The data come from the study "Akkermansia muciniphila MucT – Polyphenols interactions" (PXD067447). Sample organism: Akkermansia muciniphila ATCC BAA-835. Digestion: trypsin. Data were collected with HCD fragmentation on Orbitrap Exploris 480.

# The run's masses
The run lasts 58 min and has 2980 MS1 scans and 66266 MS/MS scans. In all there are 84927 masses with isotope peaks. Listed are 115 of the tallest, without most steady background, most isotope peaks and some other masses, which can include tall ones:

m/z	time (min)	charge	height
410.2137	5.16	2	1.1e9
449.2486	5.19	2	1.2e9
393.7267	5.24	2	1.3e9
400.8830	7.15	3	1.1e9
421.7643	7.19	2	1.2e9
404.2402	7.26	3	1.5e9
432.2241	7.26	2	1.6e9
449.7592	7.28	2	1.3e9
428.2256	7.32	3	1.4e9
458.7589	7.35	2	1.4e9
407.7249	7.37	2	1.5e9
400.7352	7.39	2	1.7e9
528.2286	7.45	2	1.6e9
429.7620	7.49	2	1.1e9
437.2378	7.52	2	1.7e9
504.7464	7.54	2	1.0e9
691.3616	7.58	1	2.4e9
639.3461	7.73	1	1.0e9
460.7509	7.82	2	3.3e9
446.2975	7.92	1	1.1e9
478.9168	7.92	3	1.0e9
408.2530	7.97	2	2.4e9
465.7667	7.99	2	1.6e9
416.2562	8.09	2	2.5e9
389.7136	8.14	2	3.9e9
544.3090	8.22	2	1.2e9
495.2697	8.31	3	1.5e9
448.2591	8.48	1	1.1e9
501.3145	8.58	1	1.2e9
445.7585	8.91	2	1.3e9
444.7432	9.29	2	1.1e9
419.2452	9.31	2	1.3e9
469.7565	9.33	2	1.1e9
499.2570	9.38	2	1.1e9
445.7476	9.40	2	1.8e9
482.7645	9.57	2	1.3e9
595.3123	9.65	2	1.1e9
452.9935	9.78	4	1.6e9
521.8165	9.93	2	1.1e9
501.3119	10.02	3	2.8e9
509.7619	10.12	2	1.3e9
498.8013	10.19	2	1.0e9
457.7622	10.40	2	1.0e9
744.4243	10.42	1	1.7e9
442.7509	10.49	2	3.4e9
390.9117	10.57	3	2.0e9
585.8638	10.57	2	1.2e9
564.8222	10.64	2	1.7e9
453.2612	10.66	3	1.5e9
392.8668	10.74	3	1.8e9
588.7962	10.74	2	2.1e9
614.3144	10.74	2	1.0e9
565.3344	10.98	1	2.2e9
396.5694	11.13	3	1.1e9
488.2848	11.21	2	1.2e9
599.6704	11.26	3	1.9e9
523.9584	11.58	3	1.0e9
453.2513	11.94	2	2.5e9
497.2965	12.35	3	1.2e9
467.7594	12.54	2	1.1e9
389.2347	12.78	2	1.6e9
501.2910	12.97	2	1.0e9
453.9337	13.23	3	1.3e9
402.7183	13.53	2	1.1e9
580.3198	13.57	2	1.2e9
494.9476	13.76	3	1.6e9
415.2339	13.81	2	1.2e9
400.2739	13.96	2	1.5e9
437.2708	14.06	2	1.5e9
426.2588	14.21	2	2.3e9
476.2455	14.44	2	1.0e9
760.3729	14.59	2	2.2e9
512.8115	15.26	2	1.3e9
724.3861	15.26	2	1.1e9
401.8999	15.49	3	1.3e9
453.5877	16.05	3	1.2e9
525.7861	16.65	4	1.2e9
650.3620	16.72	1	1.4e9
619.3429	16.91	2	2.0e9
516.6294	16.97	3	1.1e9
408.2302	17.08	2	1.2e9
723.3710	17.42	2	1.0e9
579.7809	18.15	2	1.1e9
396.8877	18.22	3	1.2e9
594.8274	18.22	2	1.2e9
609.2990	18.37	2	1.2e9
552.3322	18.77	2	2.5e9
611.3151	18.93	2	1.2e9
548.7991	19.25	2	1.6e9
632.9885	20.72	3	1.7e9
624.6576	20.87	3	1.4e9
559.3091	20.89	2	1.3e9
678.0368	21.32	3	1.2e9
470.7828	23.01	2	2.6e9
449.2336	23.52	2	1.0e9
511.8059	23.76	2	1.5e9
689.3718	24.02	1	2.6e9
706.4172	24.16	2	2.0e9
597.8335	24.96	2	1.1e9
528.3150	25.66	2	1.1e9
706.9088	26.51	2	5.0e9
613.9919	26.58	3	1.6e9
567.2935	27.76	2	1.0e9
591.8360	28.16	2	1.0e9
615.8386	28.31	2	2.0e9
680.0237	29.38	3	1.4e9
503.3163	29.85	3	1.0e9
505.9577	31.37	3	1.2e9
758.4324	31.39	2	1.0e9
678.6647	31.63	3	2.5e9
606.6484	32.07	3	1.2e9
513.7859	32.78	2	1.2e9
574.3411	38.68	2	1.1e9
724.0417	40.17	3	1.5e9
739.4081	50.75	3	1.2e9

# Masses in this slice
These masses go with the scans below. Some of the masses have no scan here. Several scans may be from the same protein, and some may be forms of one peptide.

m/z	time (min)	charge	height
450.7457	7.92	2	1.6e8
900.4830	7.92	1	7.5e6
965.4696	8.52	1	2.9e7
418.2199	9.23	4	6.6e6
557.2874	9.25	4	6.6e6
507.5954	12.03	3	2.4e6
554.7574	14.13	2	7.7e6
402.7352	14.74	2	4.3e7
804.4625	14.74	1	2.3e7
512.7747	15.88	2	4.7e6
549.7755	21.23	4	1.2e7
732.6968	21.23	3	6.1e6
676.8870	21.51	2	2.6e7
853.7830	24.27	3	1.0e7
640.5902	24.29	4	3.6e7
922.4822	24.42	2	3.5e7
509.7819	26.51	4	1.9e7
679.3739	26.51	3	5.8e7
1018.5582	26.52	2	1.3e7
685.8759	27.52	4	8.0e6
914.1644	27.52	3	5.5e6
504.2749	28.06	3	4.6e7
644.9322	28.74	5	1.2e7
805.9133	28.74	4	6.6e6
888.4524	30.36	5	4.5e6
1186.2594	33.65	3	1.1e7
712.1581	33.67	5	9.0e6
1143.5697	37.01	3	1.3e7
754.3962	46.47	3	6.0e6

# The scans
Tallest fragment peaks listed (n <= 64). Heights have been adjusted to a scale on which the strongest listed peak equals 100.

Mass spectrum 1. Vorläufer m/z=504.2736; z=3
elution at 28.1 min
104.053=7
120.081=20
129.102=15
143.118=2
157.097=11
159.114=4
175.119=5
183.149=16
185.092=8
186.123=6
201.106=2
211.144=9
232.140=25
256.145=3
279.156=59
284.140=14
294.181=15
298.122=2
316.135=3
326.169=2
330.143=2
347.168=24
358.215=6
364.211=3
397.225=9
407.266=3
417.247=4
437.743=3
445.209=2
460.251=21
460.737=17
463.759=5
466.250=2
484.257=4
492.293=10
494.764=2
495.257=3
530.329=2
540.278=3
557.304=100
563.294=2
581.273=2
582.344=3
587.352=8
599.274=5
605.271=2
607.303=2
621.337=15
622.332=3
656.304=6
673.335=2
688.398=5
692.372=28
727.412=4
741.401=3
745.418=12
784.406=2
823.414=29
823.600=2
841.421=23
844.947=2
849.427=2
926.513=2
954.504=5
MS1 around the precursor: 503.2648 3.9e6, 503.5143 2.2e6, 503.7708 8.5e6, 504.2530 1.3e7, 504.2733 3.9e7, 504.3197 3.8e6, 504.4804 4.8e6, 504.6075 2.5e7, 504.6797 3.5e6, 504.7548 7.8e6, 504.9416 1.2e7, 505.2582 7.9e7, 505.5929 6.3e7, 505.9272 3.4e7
Peak identities: y1 = 175.119; y2 = 232.140; y3 = 347.168; y4 = 460.251; y5 = 557.304; y5^2 = 279.156; y7 = 727.412; y7^2 = 364.211; b2 = 186.123; b5 = 582.344; b7 = 784.406; b8 = 841.421; b9 = 954.504; y3-NH3 = 330.143; y5-NH3 = 540.278; b8-H2O = 823.414; a9 = 926.513; internal IP-CO = 183.149; internal IP = 211.144; internal PW-CO = 256.145; internal PW = 284.140; internal PID = 326.169; internal PWI = 397.225; internal PWIS = 484.257; internal PWISDG = 656.304
Interpretation: GKPWISDGIPIDGR (confidence 99%)
Protein: Prepilin-type N-terminal cleavage/methylation domain-containing protein (Amuc_0563, B2UPC3)

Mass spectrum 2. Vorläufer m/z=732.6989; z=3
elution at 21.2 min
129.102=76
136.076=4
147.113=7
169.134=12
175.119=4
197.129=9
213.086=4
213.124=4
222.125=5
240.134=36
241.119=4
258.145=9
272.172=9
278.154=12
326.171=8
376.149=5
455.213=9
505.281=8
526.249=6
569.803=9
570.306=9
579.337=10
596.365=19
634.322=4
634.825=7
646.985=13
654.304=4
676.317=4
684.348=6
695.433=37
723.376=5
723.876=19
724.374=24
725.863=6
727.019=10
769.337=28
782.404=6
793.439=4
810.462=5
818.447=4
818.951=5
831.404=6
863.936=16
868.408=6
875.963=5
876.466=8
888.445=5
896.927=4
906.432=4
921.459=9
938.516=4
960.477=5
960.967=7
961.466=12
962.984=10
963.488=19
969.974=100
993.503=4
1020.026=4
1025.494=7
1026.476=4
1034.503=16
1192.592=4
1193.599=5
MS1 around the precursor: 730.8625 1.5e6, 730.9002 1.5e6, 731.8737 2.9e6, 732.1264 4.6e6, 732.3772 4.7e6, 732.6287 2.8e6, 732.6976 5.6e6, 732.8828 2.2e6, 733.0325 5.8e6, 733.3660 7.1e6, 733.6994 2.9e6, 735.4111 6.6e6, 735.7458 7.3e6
Peak identities: y1 = 147.113; y2 = 278.154; y11^2 = 676.317; y12^2 = 725.863; y13^2 = 782.404; y14^2 = 863.936; y15^2 = 921.459; y16^2 = 969.974; y16^3 = 646.985; y17^2 = 1034.503; b2 = 258.145; b17^2 = 1025.494; y1-H2O = 129.102; y16-H2O^2 = 960.967; y16-NH3^2 = 961.466; b2-H2O = 240.134; b2-NH3 = 241.119; prec-NH3^3 = 727.019; internal PDY = 376.149; immonium Y = 136.076
Interpretation: KEPDYLVSRDNGKTWEMK (confidence 99%)
Protein: exo-alpha-sialidase (Amuc_1547, B2ULI1)

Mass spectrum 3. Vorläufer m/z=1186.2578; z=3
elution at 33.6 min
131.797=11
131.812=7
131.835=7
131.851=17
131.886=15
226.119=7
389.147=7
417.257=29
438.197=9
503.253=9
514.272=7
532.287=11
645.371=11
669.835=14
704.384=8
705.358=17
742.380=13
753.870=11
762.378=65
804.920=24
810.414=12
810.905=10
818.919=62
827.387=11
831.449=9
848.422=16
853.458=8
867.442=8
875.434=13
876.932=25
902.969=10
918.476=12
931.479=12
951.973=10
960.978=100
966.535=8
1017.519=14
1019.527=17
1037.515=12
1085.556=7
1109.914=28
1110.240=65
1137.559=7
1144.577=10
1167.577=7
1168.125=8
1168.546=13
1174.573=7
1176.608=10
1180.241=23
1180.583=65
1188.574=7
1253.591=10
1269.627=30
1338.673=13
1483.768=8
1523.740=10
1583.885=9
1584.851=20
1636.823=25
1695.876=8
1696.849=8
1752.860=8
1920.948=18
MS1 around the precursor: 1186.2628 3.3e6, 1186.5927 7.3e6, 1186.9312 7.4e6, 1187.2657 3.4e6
Peak identities: y3 = 417.257; y4 = 532.287; y5 = 645.371; y6 = 831.449; y7 = 918.476; y8 = 1019.527; y10 = 1269.627; y12 = 1483.768; y12^2 = 742.380; y14^2 = 848.422; y15 = 1752.860; y15^2 = 876.932; y17 = 1920.948; y17^2 = 960.978; y18^2 = 1017.519; y21^2 = 1167.577; b4 = 514.272; b7 = 853.458; b8 = 966.535; b12 = 1338.673; b12^2 = 669.835; b13^2 = 705.358; b14 = 1523.740; b14^2 = 762.378; b15 = 1636.823; b15^2 = 818.919; b16^2 = 867.442; b17^2 = 902.969; b18^2 = 931.479; b20^2 = 1037.515; b22^2 = 1144.577; y17-H2O^2 = 951.973; b14-NH3^2 = 753.870; b15-NH3^2 = 810.414; b31-H2O^2 = 1696.849; prec-H2O^3 = 1180.241; prec-NH3^3 = 1180.583; internal PAG = 226.119; internal PAGPD = 438.197
Interpretation: NDKRPEILGAEDANLPAGPDTISYTSWLDNRK (confidence 99%)
Protein: Prepilin-type N-terminal cleavage/methylation domain-containing protein (Amuc_0563, B2UPC3)

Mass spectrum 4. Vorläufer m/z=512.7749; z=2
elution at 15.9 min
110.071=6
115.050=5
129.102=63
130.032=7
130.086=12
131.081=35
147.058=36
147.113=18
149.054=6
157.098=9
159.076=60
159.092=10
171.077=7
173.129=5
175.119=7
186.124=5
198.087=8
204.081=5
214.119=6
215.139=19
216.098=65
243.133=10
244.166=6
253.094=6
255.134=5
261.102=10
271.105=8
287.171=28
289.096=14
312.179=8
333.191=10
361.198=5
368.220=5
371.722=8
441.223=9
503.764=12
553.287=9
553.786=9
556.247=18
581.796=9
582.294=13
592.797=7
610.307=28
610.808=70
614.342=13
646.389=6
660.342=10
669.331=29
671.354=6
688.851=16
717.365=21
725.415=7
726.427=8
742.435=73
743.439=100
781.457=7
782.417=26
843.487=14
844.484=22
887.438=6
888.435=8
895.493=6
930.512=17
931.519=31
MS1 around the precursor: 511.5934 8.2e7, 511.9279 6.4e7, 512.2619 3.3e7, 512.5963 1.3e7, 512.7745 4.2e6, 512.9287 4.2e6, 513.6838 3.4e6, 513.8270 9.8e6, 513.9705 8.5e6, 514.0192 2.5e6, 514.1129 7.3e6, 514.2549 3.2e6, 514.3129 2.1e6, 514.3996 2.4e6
Peak identities: y1 = 175.119; y2 = 312.179; y3 = 441.223; y4 = 556.247; y5 = 669.331; y6 = 782.417; y7 = 895.493; b2 = 243.133; a2 = 215.139; prec-H2O^2 = 503.764; immonium H = 110.071
Interpretation: EIILDEHR (confidence 90%)
Protein: exo-alpha-sialidase (Amuc_1547, B2ULI1)

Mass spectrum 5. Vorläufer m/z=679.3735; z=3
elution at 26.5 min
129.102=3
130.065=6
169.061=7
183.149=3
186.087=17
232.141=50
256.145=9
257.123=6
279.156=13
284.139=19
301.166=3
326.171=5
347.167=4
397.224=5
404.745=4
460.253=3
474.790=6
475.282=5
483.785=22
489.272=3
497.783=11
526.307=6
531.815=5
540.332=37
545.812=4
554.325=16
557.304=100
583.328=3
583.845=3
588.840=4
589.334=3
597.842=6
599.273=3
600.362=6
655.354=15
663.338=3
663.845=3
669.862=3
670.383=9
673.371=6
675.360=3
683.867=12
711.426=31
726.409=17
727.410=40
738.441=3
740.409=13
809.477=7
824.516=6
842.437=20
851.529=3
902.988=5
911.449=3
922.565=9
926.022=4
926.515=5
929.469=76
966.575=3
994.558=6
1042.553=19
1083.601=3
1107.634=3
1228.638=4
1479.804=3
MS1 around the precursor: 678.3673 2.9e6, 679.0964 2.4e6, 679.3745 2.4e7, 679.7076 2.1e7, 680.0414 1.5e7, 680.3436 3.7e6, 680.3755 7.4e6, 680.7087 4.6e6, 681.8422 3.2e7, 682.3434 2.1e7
Relative to scan 1, this peptide measures about 525.30 Da heavier. Shared peaks include that scan's y2, y3, y4, y5, y5^2 and y7. Shifted by that mass: scan 1's b2 to 711.426 (b7 here), b5 to 1107.634 (b10 here), b9 to 1479.804 (b14 here).
Peak identities: y2 = 232.141; y3 = 347.167; y4 = 460.253; y5 = 557.304; y5^2 = 279.156; y6 = 670.383; y7 = 727.410; y8 = 842.437; y9 = 929.469; y10 = 1042.553; y11 = 1228.638; y17^2 = 926.022; b2 = 186.087; b3 = 257.123; b5 = 526.307; b6 = 583.328; b7 = 711.426; b8^2 = 404.745; b9 = 994.558; b9^2 = 497.783; b10 = 1107.634; b10^2 = 554.325; b11^2 = 597.842; b12^2 = 655.354; b13^2 = 683.867; b14 = 1479.804; b14^2 = 740.409; b17^2 = 902.988; y9-H2O = 911.449; b2-NH3 = 169.061; b9-NH3^2 = 489.272; b10-NH3^2 = 545.812; b11-H2O^2 = 588.840; b11-NH3^2 = 589.334; prec-H2O^3 = 673.371; internal PW-CO = 256.145; internal PW = 284.139; internal PID = 326.171; internal PWI = 397.224
Interpretation: GQALRGKPWISDGIPIDGR (confidence 99%)
Protein: Prepilin-type N-terminal cleavage/methylation domain-containing protein (Amuc_0563, B2UPC3)

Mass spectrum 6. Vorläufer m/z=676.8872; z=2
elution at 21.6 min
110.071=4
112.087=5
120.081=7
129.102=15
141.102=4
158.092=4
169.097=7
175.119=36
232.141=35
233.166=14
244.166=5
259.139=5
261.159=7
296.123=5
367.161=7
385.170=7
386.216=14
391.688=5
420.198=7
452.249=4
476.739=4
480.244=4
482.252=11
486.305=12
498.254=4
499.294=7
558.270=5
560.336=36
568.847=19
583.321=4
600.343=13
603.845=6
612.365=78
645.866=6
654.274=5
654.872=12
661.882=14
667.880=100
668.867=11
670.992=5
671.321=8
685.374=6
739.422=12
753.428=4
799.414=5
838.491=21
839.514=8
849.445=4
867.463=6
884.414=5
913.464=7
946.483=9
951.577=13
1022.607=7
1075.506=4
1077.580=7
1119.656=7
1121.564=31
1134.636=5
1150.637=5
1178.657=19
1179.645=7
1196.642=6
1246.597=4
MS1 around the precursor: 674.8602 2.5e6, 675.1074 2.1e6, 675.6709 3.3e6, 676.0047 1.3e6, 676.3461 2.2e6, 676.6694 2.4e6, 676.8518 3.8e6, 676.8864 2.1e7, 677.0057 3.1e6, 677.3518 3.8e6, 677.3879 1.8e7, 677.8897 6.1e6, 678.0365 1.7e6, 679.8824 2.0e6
Peak identities: y1 = 175.119; y4 = 486.305; y5 = 600.343; y10^2 = 568.847; y11^2 = 612.365; b4 = 385.170; b5 = 498.254; b7 = 753.428; b8 = 867.463; b11 = 1178.657; y1-NH3 = 158.092; y2-NH3 = 259.139; y5-NH3 = 583.321; y6-NH3 = 739.422; y7-NH3 = 838.491; y8-NH3 = 951.577; y9-NH3 = 1022.607; y10-NH3 = 1119.656; y10-NH3^2 = 560.336; y11-NH3^2 = 603.845; b3-H2O = 296.123; b4-H2O = 367.161; b5-H2O = 480.244; b8-H2O = 849.445; prec-H2O^2 = 667.880; internal PA-CO = 141.102; internal PA = 169.097; immonium R-NH3 = 112.087
Interpretation: ESPAIVRNPLTR (confidence 99%)
Protein: exo-alpha-sialidase (Amuc_1547, B2ULI1)

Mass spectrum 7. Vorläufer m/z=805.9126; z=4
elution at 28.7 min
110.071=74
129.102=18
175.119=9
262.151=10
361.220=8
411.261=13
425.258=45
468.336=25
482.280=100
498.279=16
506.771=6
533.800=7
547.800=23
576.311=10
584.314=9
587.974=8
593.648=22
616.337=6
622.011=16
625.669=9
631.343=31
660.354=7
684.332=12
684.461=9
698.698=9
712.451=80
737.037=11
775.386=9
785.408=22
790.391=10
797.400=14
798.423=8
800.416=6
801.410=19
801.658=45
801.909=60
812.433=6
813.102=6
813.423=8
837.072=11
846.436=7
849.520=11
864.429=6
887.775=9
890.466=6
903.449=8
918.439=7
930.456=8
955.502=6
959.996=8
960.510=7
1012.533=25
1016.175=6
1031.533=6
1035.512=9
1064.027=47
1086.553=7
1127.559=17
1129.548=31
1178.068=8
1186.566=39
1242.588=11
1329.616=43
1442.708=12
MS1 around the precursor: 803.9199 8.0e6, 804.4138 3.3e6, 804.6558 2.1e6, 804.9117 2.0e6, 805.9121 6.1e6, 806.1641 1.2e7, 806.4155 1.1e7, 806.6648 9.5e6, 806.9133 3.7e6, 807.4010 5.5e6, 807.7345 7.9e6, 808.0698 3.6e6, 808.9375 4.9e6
Peak identities: y1 = 175.119; y2 = 262.151; y3 = 361.220; y4 = 498.279; y6 = 785.408; y9 = 1012.533; y9^2 = 506.771; y10 = 1127.559; y11 = 1242.588; y12 = 1329.616; y13 = 1442.708; y14^2 = 790.391; y19^2 = 1035.512; y20^2 = 1064.027; y21^2 = 1129.548; y22^2 = 1186.566; y23^3 = 837.072; y25^3 = 918.439; b6 = 712.451; b7^2 = 425.258; b8^2 = 482.280; b9^2 = 547.800; b10^2 = 576.311; b16^3 = 593.648; b17^3 = 631.343; b18^3 = 660.354; b19^3 = 698.698; b20^3 = 737.037; b24^3 = 846.436; b28^3 = 1016.175; b15-H2O^2 = 812.433; prec-H2O^4 = 801.410; prec-NH3^4 = 801.658; immonium H = 110.071; prec-NH3^4 iso1 = 801.909
Interpretation: RVIVPFHNMGGGTKFHISDDGGLTWHVSR (confidence 99%)
Protein: exo-alpha-sialidase (Amuc_1547, B2ULI1)

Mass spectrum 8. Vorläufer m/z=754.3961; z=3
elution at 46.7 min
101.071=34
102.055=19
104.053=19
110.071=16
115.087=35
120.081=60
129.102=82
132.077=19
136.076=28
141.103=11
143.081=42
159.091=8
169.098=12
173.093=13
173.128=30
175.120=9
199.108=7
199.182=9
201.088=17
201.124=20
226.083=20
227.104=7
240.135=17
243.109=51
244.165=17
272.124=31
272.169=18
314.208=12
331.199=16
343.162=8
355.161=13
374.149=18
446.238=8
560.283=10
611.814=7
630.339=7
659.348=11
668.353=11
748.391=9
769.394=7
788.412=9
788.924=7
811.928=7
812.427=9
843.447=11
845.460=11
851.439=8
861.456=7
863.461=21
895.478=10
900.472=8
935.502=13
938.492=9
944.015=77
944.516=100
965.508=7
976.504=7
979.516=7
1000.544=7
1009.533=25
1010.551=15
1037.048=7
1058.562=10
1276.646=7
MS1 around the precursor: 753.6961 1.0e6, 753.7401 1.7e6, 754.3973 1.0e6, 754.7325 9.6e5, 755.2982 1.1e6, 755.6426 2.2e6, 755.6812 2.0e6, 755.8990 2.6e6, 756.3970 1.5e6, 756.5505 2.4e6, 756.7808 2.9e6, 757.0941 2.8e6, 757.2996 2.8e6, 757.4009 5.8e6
Peak identities: y2 = 244.165; y3 = 331.199; y15^2 = 895.478; y16^2 = 944.015; y17^2 = 1009.533; b2 = 243.109; b3 = 374.149; y1-H2O = 129.102; y5-NH3^2 = 272.124; y16-NH3^2 = 935.502; b2-NH3 = 226.083; prec-NH3^3 = 748.391; internal DIN = 343.162; immonium Q = 101.071; immonium E = 102.055; immonium M = 104.053; immonium Y = 136.076; y16^2 iso1 = 944.516
Interpretation: NQMPTLEYILIRDINDSPK isolated at M+1 (confidence 90%)
Protein: Probable dual-specificity RNA methyltransferase RlmN (rlmN, B2UNF2)

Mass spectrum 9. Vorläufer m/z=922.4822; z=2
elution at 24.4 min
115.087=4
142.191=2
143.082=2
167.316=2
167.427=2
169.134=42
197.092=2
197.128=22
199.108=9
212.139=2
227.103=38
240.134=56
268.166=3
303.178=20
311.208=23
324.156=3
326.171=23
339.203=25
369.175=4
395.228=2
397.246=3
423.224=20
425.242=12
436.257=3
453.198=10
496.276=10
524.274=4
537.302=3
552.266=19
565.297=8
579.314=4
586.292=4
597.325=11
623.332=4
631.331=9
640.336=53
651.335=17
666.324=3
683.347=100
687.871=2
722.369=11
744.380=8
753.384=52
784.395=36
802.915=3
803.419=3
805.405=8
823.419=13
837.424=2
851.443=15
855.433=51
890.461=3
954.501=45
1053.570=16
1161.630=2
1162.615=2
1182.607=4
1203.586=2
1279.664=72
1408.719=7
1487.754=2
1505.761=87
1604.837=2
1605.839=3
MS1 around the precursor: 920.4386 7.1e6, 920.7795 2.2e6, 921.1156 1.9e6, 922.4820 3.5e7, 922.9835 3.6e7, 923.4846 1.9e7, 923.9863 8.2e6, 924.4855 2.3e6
Peak identities: y3 = 303.178; y6 = 586.292; y7 = 683.347; y8 = 784.395; y9 = 855.433; y10 = 954.501; y11 = 1053.570; y12 = 1182.607; y13 = 1279.664; y13^2 = 640.336; y14 = 1408.719; y15 = 1505.761; y15^2 = 753.384; y16 = 1604.837; y16^2 = 802.915; y17^2 = 851.443; b2 = 143.082; b3 = 240.134; b4 = 339.203; b5 = 436.257; b6 = 565.297; b9 = 890.461; y7-NH3 = 666.324; y9-H2O = 837.424; y13-H2O^2 = 631.331; y15-H2O = 1487.754; y15-H2O^2 = 744.380; a2 = 115.087; a3 = 212.139; a4 = 311.208; a6 = 537.302; internal PV-CO = 169.134; internal PV = 197.128; internal TP = 199.108; internal PE = 227.103; internal APV = 268.166; internal PEP = 324.156; internal VPE = 326.171; internal PVPE = 423.224; internal PEVV = 425.242; internal PEPE = 453.198; internal PEVVA = 496.276; internal PEPEV = 552.266; internal PEVVAT = 597.325; internal PEPEVV = 651.335; y16^2 iso1 = 803.419; y16 iso1 = 1605.839
Interpretation: AAPVPEPEVVATPPADAGR (confidence 99%)
Protein: exo-alpha-sialidase (Amuc_1547, B2ULI1)

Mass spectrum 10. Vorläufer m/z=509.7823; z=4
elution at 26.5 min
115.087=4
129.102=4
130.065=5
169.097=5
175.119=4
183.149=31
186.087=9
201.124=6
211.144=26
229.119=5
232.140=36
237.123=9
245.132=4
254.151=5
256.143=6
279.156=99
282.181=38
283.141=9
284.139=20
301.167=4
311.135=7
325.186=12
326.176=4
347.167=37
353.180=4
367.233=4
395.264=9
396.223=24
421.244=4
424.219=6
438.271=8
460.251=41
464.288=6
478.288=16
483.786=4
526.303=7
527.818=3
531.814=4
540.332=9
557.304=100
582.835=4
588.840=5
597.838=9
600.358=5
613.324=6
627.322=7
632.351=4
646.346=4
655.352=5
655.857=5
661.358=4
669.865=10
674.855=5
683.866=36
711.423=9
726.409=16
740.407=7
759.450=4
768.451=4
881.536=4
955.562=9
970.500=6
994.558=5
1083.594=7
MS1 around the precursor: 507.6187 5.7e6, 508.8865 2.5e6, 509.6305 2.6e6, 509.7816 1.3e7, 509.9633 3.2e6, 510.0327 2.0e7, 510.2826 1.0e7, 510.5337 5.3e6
Same neutral mass as scan 5, in a different charge state and at about the same time. The peaks in common include scan 5's b12^2, b13^2, b14^2, y2, y3, y4, y5 and y5^2.
Peak identities: y1 = 175.119; y2 = 232.140; y3 = 347.167; y4 = 460.251; y5 = 557.304; y5^2 = 279.156; b2 = 186.087; b7 = 711.423; b9 = 994.558; b11^2 = 597.838; b12^2 = 655.352; b13^2 = 683.866; b14^2 = 740.407; b4-NH3 = 353.180; b11-H2O^2 = 588.840; b12-H2O^2 = 646.346; b13-H2O^2 = 674.855; internal IP-CO = 183.149; internal IS = 201.124; internal IP = 211.144; internal ID = 229.119; internal PW-CO = 256.143; internal PW = 284.139; b12^2 iso1 = 655.857
Interpretation: GQALRGKPWISDGIPIDGR (confidence 99%)
Protein: Prepilin-type N-terminal cleavage/methylation domain-containing protein (Amuc_0563, B2UPC3)

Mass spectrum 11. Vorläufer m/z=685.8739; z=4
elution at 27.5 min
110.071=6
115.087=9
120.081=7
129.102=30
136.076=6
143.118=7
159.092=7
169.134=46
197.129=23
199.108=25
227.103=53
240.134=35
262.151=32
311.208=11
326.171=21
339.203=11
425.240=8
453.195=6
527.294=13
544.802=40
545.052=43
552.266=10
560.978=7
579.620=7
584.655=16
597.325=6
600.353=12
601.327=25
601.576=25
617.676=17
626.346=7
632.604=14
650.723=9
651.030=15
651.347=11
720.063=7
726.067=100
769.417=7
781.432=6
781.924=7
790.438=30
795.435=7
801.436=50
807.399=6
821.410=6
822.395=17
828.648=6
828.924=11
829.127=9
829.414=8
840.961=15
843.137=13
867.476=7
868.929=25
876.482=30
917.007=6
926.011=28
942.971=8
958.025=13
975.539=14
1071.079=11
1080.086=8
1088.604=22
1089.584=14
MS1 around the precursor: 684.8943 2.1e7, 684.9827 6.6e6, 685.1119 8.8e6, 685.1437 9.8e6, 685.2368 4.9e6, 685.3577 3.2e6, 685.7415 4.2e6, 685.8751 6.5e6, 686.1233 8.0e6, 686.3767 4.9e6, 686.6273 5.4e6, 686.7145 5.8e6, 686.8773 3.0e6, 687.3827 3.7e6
Against scan 9, this peptide measures about 896.52 Da heavier. Shared peaks include that scan's b3 and b4. Moved by the same mass, divided by the ion's charge: that scan's y13^2 to 1088.604 (y21^2 here).
Peak identities: y2 = 262.151; y11^2 = 600.353; y15^2 = 790.438; y15^3 = 527.294; y16^2 = 840.961; y16^3 = 560.978; y17^2 = 876.482; y17^3 = 584.655; y18^2 = 926.011; y18^3 = 617.676; y21^2 = 1088.604; y21^3 = 726.067; y23^3 = 801.436; b3 = 240.134; b4 = 339.203; y15-H2O^2 = 781.432; y15-NH3^2 = 781.924; y17-H2O^2 = 867.476; y18-H2O^2 = 917.007; y21-NH3^2 = 1080.086; a2 = 115.087; a4 = 311.208; internal PV-CO = 169.134; internal PV = 197.129; internal TP = 199.108; internal PE = 227.103; internal VPE = 326.171; internal PEVV = 425.240; internal PEPE = 453.195; internal PEPEV = 552.266; internal PEVVAT = 597.325
Interpretation: AAPVPEPEVVATPPADAGRGLIRVDSR (confidence 90%)
Protein: exo-alpha-sialidase (Amuc_1547, B2ULI1)

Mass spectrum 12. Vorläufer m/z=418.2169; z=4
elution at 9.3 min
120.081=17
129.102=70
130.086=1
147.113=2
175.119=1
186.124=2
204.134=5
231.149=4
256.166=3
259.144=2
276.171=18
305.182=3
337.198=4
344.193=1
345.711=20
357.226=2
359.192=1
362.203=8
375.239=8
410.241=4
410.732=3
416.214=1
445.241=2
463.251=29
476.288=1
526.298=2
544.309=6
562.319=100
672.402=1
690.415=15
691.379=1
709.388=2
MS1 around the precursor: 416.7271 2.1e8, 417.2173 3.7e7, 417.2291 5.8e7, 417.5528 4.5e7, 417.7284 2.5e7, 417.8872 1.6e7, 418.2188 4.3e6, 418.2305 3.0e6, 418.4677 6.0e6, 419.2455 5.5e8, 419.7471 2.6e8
Peak identities: y1 = 175.119; b2 = 186.124
Interpretation: GKHQSEMVQLDKNR (confidence 60%)
Protein: exo-alpha-sialidase (Amuc_1547, B2ULI1), if the peptide is right

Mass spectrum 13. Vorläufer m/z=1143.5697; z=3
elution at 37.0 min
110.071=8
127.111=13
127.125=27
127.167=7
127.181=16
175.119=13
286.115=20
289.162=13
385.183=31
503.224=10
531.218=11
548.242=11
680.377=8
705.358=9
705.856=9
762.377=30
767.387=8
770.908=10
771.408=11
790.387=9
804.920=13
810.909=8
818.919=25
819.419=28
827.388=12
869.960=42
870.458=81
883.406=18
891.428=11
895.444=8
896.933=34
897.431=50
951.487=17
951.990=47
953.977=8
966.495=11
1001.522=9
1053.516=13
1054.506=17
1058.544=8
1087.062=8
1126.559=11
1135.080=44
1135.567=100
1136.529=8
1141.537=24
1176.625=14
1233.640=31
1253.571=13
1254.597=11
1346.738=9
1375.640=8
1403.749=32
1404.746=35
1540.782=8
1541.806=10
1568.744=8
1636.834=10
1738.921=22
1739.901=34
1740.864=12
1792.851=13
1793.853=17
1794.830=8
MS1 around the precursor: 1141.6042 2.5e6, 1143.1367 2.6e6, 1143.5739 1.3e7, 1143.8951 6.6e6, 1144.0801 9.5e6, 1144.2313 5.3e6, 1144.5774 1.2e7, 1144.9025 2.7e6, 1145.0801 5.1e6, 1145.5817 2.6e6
Against scan 3, the neutral mass is about 128.06 Da lighter. Recurring here: scan 3's b13^2, b14^2, b15 and b15^2. Shifted by that mass, divided by the ion's charge: that scan's y10 to 1141.537 (y9 here), y17 to 1792.851 (y16 here), y17^2 to 896.933 (y16^2 here).
Peak identities: y1 = 175.119; y2 = 289.162; y6 = 790.387; y7 = 891.428; y8 = 1054.506; y9 = 1141.537; y10 = 1254.597; y16 = 1792.851; y16^2 = 896.933; b13^2 = 705.358; b14^2 = 762.377; b15 = 1636.834; b15^2 = 818.919; b22-H2O^2 = 1135.567; b13^2 iso1 = 705.856; b15^2 iso1 = 819.419; y16^2 iso1 = 897.431; y16 iso1 = 1793.853
Interpretation: NDKRPEILGAEDANLPAGPDTISYTSWLDNR (confidence 90%)
Protein: Prepilin-type N-terminal cleavage/methylation domain-containing protein (Amuc_0563, B2UPC3)
Apparently also in the isolation window: NGNVYPTHGLGPIAQYMNLAR (2+), giving b3 = 286.115; b4 = 385.183; y6 = 767.387; b8 = 883.406; y7 = 895.444; b10 = 1053.516; y10 = 1176.625; y11 = 1233.640; y13 = 1403.749

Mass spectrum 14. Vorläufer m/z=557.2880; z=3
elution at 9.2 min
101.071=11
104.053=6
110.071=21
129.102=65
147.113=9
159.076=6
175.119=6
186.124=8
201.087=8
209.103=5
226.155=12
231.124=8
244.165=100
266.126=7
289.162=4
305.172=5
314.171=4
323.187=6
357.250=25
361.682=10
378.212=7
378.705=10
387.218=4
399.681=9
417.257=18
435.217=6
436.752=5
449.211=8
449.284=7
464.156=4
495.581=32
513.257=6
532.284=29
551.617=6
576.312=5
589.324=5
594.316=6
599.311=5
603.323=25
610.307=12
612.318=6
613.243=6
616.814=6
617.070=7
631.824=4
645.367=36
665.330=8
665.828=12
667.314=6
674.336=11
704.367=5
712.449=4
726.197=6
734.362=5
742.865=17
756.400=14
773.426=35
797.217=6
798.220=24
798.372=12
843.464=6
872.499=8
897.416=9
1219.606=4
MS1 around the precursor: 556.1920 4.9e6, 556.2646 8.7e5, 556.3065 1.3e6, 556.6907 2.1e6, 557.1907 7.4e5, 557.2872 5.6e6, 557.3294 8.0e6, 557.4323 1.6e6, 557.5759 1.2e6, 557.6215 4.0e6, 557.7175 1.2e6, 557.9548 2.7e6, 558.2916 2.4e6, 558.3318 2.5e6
Peak identities: y1 = 175.119; y2 = 289.162; y3 = 417.257; y4 = 532.284; y5 = 645.367; y6 = 773.426; y6^2 = 387.218; y7 = 872.499; y7^2 = 436.752; y10 = 1219.606; y10^2 = 610.307; y11^2 = 674.336; y12^2 = 742.865; y12^3 = 495.581; b2 = 186.124; b3 = 323.187; b6 = 667.314; b7^2 = 399.681; b8 = 897.416; b8^2 = 449.211; y6-NH3 = 756.400; y6-H2O^2 = 378.212; y6-NH3^2 = 378.705; y11-H2O^2 = 665.330; y11-NH3^2 = 665.828; y12-NH3^2 = 734.362; b3-H2O = 305.172; prec-NH3^3 = 551.617; internal HQ = 266.126; immonium Q = 101.071; immonium M = 104.053; immonium H = 110.071
Interpretation: GKHQSEMVQLDKNR (confidence 99%)
Protein: exo-alpha-sialidase (Amuc_1547, B2ULI1)

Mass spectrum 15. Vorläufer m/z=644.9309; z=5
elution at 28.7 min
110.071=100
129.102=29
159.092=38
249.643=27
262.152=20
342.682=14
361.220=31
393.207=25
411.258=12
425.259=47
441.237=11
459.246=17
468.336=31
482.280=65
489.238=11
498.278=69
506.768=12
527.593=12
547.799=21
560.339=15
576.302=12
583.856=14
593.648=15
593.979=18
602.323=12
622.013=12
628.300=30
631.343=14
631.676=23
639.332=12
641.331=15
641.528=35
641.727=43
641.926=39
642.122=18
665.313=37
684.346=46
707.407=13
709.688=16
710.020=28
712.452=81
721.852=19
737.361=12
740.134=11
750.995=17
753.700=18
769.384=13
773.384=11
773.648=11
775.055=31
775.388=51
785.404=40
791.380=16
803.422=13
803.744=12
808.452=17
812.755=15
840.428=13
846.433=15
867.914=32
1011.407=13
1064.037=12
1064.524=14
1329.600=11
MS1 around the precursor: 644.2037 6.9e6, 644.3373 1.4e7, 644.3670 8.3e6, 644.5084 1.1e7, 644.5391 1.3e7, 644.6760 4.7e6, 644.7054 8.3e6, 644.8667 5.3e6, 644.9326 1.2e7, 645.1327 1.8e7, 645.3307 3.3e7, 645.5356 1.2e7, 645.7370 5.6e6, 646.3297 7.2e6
The same neutral mass as scan 7, at another charge and at about the same time. Recurring here: that scan's b17^3, b24^3, y2, y3, y4, y6, y9^2 and y20^2.
Peak identities: y2 = 262.152; y3 = 361.220; y4 = 498.278; y4^2 = 249.643; y5^2 = 342.682; y6 = 785.404; y6^2 = 393.207; y9^2 = 506.768; y12^2 = 665.313; y13^2 = 721.852; y20^2 = 1064.037; y20^3 = 709.688; y22^3 = 791.380; b4 = 468.336; b6 = 712.452; b7^2 = 425.259; b8^2 = 482.280; b9^2 = 547.799; b16^3 = 593.648; b17^3 = 631.343; b22^3 = 775.055; b23^3 = 812.755; b24^3 = 846.433; y7-NH3^2 = 441.237; prec-H2O^5 = 641.331; prec-NH3^5 = 641.528; immonium H = 110.071; immonium W = 159.092; b16^3 iso1 = 593.979; b17^3 iso1 = 631.676; prec-NH3^5 iso1 = 641.727; prec-NH3^5 iso2 = 641.926; prec-NH3^5 iso3 = 642.122; y20^3 iso1 = 710.020; b22^3 iso1 = 775.388
Interpretation: RVIVPFHNMGGGTKFHISDDGGLTWHVSR (confidence 99%)
Protein: exo-alpha-sialidase (Amuc_1547, B2ULI1)

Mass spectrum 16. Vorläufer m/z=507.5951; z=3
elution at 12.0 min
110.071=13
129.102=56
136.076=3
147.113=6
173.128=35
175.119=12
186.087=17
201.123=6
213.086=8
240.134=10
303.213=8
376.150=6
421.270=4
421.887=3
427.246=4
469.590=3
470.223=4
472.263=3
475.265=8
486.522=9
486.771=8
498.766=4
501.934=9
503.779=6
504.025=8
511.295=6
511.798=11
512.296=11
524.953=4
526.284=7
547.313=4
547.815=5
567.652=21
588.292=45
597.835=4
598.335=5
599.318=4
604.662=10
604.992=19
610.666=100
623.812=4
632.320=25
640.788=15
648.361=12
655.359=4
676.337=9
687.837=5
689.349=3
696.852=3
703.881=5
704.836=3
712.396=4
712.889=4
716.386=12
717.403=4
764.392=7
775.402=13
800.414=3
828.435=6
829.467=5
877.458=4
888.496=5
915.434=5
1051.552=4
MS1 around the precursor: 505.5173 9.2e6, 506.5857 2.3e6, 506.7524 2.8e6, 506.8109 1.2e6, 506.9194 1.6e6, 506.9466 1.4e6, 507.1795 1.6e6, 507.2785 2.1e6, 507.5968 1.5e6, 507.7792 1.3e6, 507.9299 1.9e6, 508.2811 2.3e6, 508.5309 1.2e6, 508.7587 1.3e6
Compared with scan 2, this peptide measures about 675.31 Da lighter. Recurring here: that scan's y1. Shifted by that mass, divided by the ion's charge: that scan's b17^2 to 687.837 (b12^2 here), y14^2 to 526.284 (y9^2 here), y16^2 to 632.320 (y11^2 here), y17^2 to 696.852 (y12^2 here).
Peak identities: y1 = 147.113; y6 = 676.337; y7 = 775.402; y8 = 888.496; y9 = 1051.552; y9^2 = 526.284; y11^2 = 632.320; y12^2 = 696.852; b4 = 470.223; b12^2 = 687.837; y1-H2O = 129.102; y11-NH3^2 = 623.812; b2-H2O = 240.134; b8-NH3 = 915.434; immonium Y = 136.076
Interpretation: KEPDYLVSRDNGK (confidence 99%)
Protein: exo-alpha-sialidase (Amuc_1547, B2ULI1)

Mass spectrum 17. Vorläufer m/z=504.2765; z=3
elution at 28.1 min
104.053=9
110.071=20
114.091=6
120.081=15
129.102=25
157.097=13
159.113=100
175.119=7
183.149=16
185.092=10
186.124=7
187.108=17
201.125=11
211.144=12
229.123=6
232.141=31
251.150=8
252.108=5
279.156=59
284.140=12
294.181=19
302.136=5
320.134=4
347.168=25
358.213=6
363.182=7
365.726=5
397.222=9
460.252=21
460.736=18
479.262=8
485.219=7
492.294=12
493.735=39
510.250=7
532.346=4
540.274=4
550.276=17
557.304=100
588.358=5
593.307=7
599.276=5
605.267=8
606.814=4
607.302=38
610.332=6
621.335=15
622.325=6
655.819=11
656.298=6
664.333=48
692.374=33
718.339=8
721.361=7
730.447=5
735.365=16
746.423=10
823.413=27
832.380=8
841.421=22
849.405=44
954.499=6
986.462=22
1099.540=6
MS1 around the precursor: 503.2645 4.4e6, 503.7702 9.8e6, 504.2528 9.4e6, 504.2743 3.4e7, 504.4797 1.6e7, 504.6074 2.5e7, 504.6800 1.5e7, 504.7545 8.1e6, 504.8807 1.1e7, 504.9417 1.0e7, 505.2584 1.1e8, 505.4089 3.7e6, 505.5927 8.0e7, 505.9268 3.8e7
Same precursor as scan 1 and at about the same time. Shared peaks include scan 1's b8, b9, y1, y2, y3, y4, y5 and y5^2.
Peak identities: y1 = 175.119; y2 = 232.141; y3 = 347.168; y4 = 460.252; y5 = 557.304; y5^2 = 279.156; b2 = 186.124; b8 = 841.421; b9 = 954.499; y5-NH3 = 540.274; b8-H2O = 823.413; internal PWI = 397.222
Interpretation: GKPWISDGIPIDGR (confidence 90%)
Protein: Prepilin-type N-terminal cleavage/methylation domain-containing protein (Amuc_0563, B2UPC3)
Apparently also in the isolation window: SVDILHNQPFMGR (3+), giving b2 = 187.108; b3 = 302.136; y3 = 363.182; y4 = 510.250; y5 = 607.302; y6 = 735.365; y7 = 849.405; y8 = 986.462; y9 = 1099.540

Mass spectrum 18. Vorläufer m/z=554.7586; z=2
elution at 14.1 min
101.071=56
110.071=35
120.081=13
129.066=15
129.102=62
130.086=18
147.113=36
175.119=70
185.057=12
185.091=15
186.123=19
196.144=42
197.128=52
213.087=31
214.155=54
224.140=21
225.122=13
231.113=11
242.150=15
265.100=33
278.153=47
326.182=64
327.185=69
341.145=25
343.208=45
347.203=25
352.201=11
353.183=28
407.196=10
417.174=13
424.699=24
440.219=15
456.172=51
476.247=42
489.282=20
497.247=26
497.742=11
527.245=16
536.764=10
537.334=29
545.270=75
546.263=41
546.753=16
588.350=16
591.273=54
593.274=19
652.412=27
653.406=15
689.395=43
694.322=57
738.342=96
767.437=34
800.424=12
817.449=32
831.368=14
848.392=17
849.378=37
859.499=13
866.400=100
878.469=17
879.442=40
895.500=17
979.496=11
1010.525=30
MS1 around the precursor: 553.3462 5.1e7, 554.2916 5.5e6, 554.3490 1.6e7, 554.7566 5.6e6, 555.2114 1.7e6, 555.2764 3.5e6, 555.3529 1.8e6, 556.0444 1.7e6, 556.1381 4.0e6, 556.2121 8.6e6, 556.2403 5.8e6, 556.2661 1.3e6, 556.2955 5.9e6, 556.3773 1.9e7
Peak identities: y1 = 147.113; y2 = 278.153; y3 = 407.196; y4 = 593.274; y5 = 694.322; y7 = 879.442; y7^2 = 440.219; y8^2 = 497.247; b7 = 831.368; y1-H2O = 129.102; y1-NH3 = 130.086
Interpretation: DNGKTWEMK (confidence 90%)
Protein: exo-alpha-sialidase (Amuc_1547, B2ULI1)

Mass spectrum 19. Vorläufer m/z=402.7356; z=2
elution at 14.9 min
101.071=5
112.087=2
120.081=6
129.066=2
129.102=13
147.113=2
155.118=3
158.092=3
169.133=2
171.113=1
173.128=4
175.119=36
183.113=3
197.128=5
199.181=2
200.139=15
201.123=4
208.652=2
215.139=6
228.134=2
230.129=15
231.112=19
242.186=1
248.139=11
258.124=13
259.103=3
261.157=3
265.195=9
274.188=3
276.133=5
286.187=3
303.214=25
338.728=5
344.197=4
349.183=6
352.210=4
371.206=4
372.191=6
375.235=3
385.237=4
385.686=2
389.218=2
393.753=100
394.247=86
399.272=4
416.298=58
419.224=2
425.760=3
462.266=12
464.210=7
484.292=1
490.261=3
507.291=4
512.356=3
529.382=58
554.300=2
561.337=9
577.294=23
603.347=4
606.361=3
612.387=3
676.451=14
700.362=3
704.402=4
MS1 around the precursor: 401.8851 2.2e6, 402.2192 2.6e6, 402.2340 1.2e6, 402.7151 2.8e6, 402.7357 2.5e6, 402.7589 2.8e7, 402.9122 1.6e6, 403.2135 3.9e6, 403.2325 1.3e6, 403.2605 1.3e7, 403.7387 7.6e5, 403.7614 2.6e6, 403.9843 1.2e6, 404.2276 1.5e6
Peak identities: y1 = 147.113; y2 = 261.157; y4 = 507.291; y5 = 606.361; y6^2 = 352.210; y1-H2O = 129.102; y4-NH3 = 490.261; a2 = 171.113; immonium F = 120.081
Interpretation: TPVFVNK (confidence 90%)
Protein: exo-alpha-sialidase (Amuc_1547, B2ULI1)

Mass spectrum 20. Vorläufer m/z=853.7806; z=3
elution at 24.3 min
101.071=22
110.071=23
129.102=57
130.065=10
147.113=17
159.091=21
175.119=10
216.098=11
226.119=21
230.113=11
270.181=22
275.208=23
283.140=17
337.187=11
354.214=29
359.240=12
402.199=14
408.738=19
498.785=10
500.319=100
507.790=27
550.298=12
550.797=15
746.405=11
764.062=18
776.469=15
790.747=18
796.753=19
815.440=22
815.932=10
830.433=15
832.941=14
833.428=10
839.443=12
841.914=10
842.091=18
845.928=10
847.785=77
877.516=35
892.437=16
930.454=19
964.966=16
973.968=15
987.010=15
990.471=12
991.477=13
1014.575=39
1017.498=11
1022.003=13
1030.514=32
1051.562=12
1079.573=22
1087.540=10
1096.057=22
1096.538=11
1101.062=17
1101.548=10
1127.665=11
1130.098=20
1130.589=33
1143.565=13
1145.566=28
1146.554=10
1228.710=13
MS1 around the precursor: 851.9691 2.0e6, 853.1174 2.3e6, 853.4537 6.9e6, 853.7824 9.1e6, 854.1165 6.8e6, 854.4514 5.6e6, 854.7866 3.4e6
Peak identities: y1 = 147.113; y2 = 275.208; y4 = 500.319; y6 = 776.469; y7 = 877.516; y8 = 1014.575; y8^2 = 507.790; y9 = 1127.665; y10 = 1228.710; y16^2 = 987.010; y18^2 = 1079.573; y19^2 = 1130.098; b4 = 402.199; b9 = 930.454; b10 = 1017.498; b15^2 = 841.914; b16^2 = 892.437; b17^2 = 973.968; b18^2 = 1030.514; y1-H2O = 129.102; y8-H2O^2 = 498.785; b3-H2O = 283.140; b17-H2O^2 = 964.966; b18-NH3^2 = 1022.003; prec-H2O^3 = 847.785; internal SQ = 216.098; internal PQ = 226.119; internal TQ = 230.113; internal PQK = 354.214; immonium Q = 101.071; immonium H = 110.071; immonium W = 159.091
Interpretation: ATQTGKDLDSQWTIHTYIPQKK (confidence 99%)
Protein: exo-alpha-sialidase (Amuc_1547, B2ULI1)

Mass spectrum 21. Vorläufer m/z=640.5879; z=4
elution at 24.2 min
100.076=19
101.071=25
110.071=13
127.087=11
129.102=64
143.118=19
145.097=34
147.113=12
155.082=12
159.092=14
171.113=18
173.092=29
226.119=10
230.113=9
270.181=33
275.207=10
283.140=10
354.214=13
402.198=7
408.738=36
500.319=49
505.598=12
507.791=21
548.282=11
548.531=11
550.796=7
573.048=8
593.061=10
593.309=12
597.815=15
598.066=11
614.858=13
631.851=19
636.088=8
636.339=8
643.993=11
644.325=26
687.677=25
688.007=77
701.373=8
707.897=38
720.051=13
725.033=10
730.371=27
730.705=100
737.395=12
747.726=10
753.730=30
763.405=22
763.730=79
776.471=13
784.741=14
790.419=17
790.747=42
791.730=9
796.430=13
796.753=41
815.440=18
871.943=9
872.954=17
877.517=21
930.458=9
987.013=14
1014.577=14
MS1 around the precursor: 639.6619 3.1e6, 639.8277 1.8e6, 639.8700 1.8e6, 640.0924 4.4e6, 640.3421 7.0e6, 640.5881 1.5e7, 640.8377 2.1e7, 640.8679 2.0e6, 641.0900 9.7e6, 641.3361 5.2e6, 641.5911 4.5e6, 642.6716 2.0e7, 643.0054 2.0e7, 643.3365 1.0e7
The same neutral mass as scan 20, in a different charge state and at about the same time. Recurring here: that scan's y1, y2, y4, y6, y7, y8, y8^2 and y16^2.
Peak identities: y1 = 147.113; y2 = 275.207; y4 = 500.319; y6 = 776.471; y7 = 877.517; y8 = 1014.577; y8^2 = 507.791; y10^2 = 614.858; y11^2 = 707.897; y14^2 = 872.954; y16^2 = 987.013; y18^3 = 720.051; y19^3 = 753.730; y20^3 = 796.430; b2 = 173.092; b4 = 402.198; b9 = 930.458; y1-H2O = 129.102; y12-NH3^2 = 763.405; b2-H2O = 155.082; b3-H2O = 283.140; a2 = 145.097; prec-H2O^4 = 636.088; prec-NH3^4 = 636.339; internal PQK = 354.214; immonium Q = 101.071; immonium H = 110.071; immonium W = 159.092
Interpretation: ATQTGKDLDSQWTIHTYIPQKK (confidence 99%)
Protein: exo-alpha-sialidase (Amuc_1547, B2ULI1)

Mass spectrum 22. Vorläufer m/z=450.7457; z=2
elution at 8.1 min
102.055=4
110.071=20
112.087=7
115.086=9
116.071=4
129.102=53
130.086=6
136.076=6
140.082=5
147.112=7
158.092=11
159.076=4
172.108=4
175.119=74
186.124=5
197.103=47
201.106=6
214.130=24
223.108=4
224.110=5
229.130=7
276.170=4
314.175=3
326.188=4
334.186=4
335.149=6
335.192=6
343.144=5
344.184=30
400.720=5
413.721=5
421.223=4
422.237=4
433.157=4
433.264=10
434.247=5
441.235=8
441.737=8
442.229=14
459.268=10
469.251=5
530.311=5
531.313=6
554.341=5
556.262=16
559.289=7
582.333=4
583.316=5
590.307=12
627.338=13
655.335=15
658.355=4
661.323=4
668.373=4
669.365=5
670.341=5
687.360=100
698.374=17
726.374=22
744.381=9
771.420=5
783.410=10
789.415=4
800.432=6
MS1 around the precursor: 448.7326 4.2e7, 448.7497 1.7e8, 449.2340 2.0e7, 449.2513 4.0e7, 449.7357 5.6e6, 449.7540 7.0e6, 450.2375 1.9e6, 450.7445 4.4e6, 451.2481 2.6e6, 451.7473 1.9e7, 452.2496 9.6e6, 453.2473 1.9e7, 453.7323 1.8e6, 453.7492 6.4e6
Peak identities: y1 = 175.119; y4 = 459.268; y5 = 590.307; y6 = 687.360; y6^2 = 344.184; y7^2 = 422.237; b2 = 214.130; b5 = 556.262; b6 = 655.335; b7 = 726.374; y1-NH3 = 158.092; y2-NH3 = 229.130; y6-NH3 = 670.341; y7-NH3^2 = 413.721; b2-NH3 = 197.103; a6 = 627.338; a7 = 698.374; prec-H2O^2 = 441.737; internal PMN = 343.144; immonium R-NH3 = 112.087
Interpretation: GRPMNVAR (confidence 99%)
Protein: Prepilin-type N-terminal cleavage/methylation domain-containing protein (Amuc_0563, B2UPC3)

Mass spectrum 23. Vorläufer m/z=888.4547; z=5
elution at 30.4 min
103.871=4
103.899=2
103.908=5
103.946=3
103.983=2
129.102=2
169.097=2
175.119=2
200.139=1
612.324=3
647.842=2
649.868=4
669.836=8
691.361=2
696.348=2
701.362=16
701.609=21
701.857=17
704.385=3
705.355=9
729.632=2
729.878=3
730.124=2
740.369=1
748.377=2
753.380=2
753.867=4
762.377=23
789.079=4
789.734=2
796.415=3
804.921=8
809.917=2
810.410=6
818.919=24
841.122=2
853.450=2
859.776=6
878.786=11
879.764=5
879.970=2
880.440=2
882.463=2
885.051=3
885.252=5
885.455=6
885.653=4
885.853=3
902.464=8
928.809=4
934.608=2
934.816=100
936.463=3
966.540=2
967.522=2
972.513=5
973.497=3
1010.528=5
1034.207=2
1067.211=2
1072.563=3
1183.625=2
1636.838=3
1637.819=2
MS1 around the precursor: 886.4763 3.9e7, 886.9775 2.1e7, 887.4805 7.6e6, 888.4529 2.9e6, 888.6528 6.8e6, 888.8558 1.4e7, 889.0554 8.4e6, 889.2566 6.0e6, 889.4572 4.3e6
Relative to scan 3, the neutral mass is about 881.49 Da heavier. Shared peaks include scan 3's b7, b8, b12^2, b13^2, b14^2, b15 and b15^2.
Peak identities: y1 = 175.119; y11^2 = 649.868; y20^3 = 789.079; y22^3 = 859.776; y23^3 = 878.786; y24^3 = 902.464; y25^3 = 934.816; y26^3 = 972.513; y27^3 = 1010.528; y28^3 = 1034.207; b6 = 740.369; b7 = 853.450; b8 = 966.540; b11^2 = 612.324; b12^2 = 669.836; b13^2 = 705.355; b14^2 = 762.377; b15 = 1636.838; b15^2 = 818.919; b25^3 = 880.440; b13-H2O^2 = 696.348; b14-H2O^2 = 753.380; b14-NH3^2 = 753.867; b15-H2O^2 = 809.917; b15-NH3^2 = 810.410; prec-NH3^5 = 885.051; internal PA = 169.097; prec-NH3^5 iso1 = 885.252; prec-NH3^5 iso2 = 885.455; prec-NH3^5 iso3 = 885.653
Interpretation: NDKRPEILGAEDANLPAGPDTISYTSWLDNRKGRPMNVAR (confidence 90%)
Protein: Prepilin-type N-terminal cleavage/methylation domain-containing protein (Amuc_0563, B2UPC3)

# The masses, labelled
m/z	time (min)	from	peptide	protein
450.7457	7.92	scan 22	GRPMNVAR	Prepilin-type N-terminal cleavage/methylation domain-containing protein (B2UPC3)
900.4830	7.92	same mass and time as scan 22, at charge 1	GRPMNVAR	Prepilin-type N-terminal cleavage/methylation domain-containing protein (B2UPC3)
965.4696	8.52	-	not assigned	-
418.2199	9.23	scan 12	GKHQSEMVQLDKNR (uncertain)	exo-alpha-sialidase (B2ULI1), if the peptide is right
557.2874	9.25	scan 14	GKHQSEMVQLDKNR	exo-alpha-sialidase (B2ULI1)
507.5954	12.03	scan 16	KEPDYLVSRDNGK	exo-alpha-sialidase (B2ULI1)
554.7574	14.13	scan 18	DNGKTWEMK	exo-alpha-sialidase (B2ULI1)
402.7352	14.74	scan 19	TPVFVNK	exo-alpha-sialidase (B2ULI1)
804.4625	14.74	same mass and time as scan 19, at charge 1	TPVFVNK	exo-alpha-sialidase (B2ULI1)
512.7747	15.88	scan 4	EIILDEHR	exo-alpha-sialidase (B2ULI1)
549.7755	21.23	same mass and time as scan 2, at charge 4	KEPDYLVSRDNGKTWEMK	exo-alpha-sialidase (B2ULI1)
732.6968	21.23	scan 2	KEPDYLVSRDNGKTWEMK	exo-alpha-sialidase (B2ULI1)
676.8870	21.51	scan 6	ESPAIVRNPLTR	exo-alpha-sialidase (B2ULI1)
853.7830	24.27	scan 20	ATQTGKDLDSQWTIHTYIPQKK	exo-alpha-sialidase (B2ULI1)
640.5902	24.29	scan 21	ATQTGKDLDSQWTIHTYIPQKK	exo-alpha-sialidase (B2ULI1)
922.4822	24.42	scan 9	AAPVPEPEVVATPPADAGR	exo-alpha-sialidase (B2ULI1)
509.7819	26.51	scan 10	GQALRGKPWISDGIPIDGR	Prepilin-type N-terminal cleavage/methylation domain-containing protein (B2UPC3)
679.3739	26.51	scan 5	GQALRGKPWISDGIPIDGR	Prepilin-type N-terminal cleavage/methylation domain-containing protein (B2UPC3)
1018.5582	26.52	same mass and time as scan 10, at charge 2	GQALRGKPWISDGIPIDGR	Prepilin-type N-terminal cleavage/methylation domain-containing protein (B2UPC3)
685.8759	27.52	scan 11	AAPVPEPEVVATPPADAGRGLIRVDSR	exo-alpha-sialidase (B2ULI1)
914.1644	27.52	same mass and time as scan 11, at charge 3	AAPVPEPEVVATPPADAGRGLIRVDSR	exo-alpha-sialidase (B2ULI1)
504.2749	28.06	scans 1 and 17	GKPWISDGIPIDGR	Prepilin-type N-terminal cleavage/methylation domain-containing protein (B2UPC3)
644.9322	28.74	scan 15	RVIVPFHNMGGGTKFHISDDGGLTWHVSR	exo-alpha-sialidase (B2ULI1)
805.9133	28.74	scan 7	RVIVPFHNMGGGTKFHISDDGGLTWHVSR	exo-alpha-sialidase (B2ULI1)
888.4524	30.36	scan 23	NDKRPEILGAEDANLPAGPDTISYTSWLDNRKGRPMNVAR	Prepilin-type N-terminal cleavage/methylation domain-containing protein (B2UPC3)
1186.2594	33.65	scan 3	NDKRPEILGAEDANLPAGPDTISYTSWLDNRK	Prepilin-type N-terminal cleavage/methylation domain-containing protein (B2UPC3)
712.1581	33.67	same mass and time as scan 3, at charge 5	NDKRPEILGAEDANLPAGPDTISYTSWLDNRK	Prepilin-type N-terminal cleavage/methylation domain-containing protein (B2UPC3)
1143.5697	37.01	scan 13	NDKRPEILGAEDANLPAGPDTISYTSWLDNR	Prepilin-type N-terminal cleavage/methylation domain-containing protein (B2UPC3)
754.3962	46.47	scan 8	NQMPTLEYILIRDINDSPK isolated at M+1	rlmN

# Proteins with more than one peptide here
- Scans 1, 3, 5, 10, 13, 17, 22 and 23: 6 peptides of Prepilin-type N-terminal cleavage/methylation domain-containing protein (Amuc_0563, B2UPC3). These scans cover residues 122-180 of its 227 residues.
- Scans 2, 4, 6, 7, 9, 11, 14, 15, 16, 18, 19, 20 and 21: 11 peptides of exo-alpha-sialidase (Amuc_1547, B2ULI1). These scans cover residues 22-48, 58-75, 91-102, 156-162, 165-193, 325-332, 347-360 and 388-409 of its 595 residues. Scan 12 may belong here too.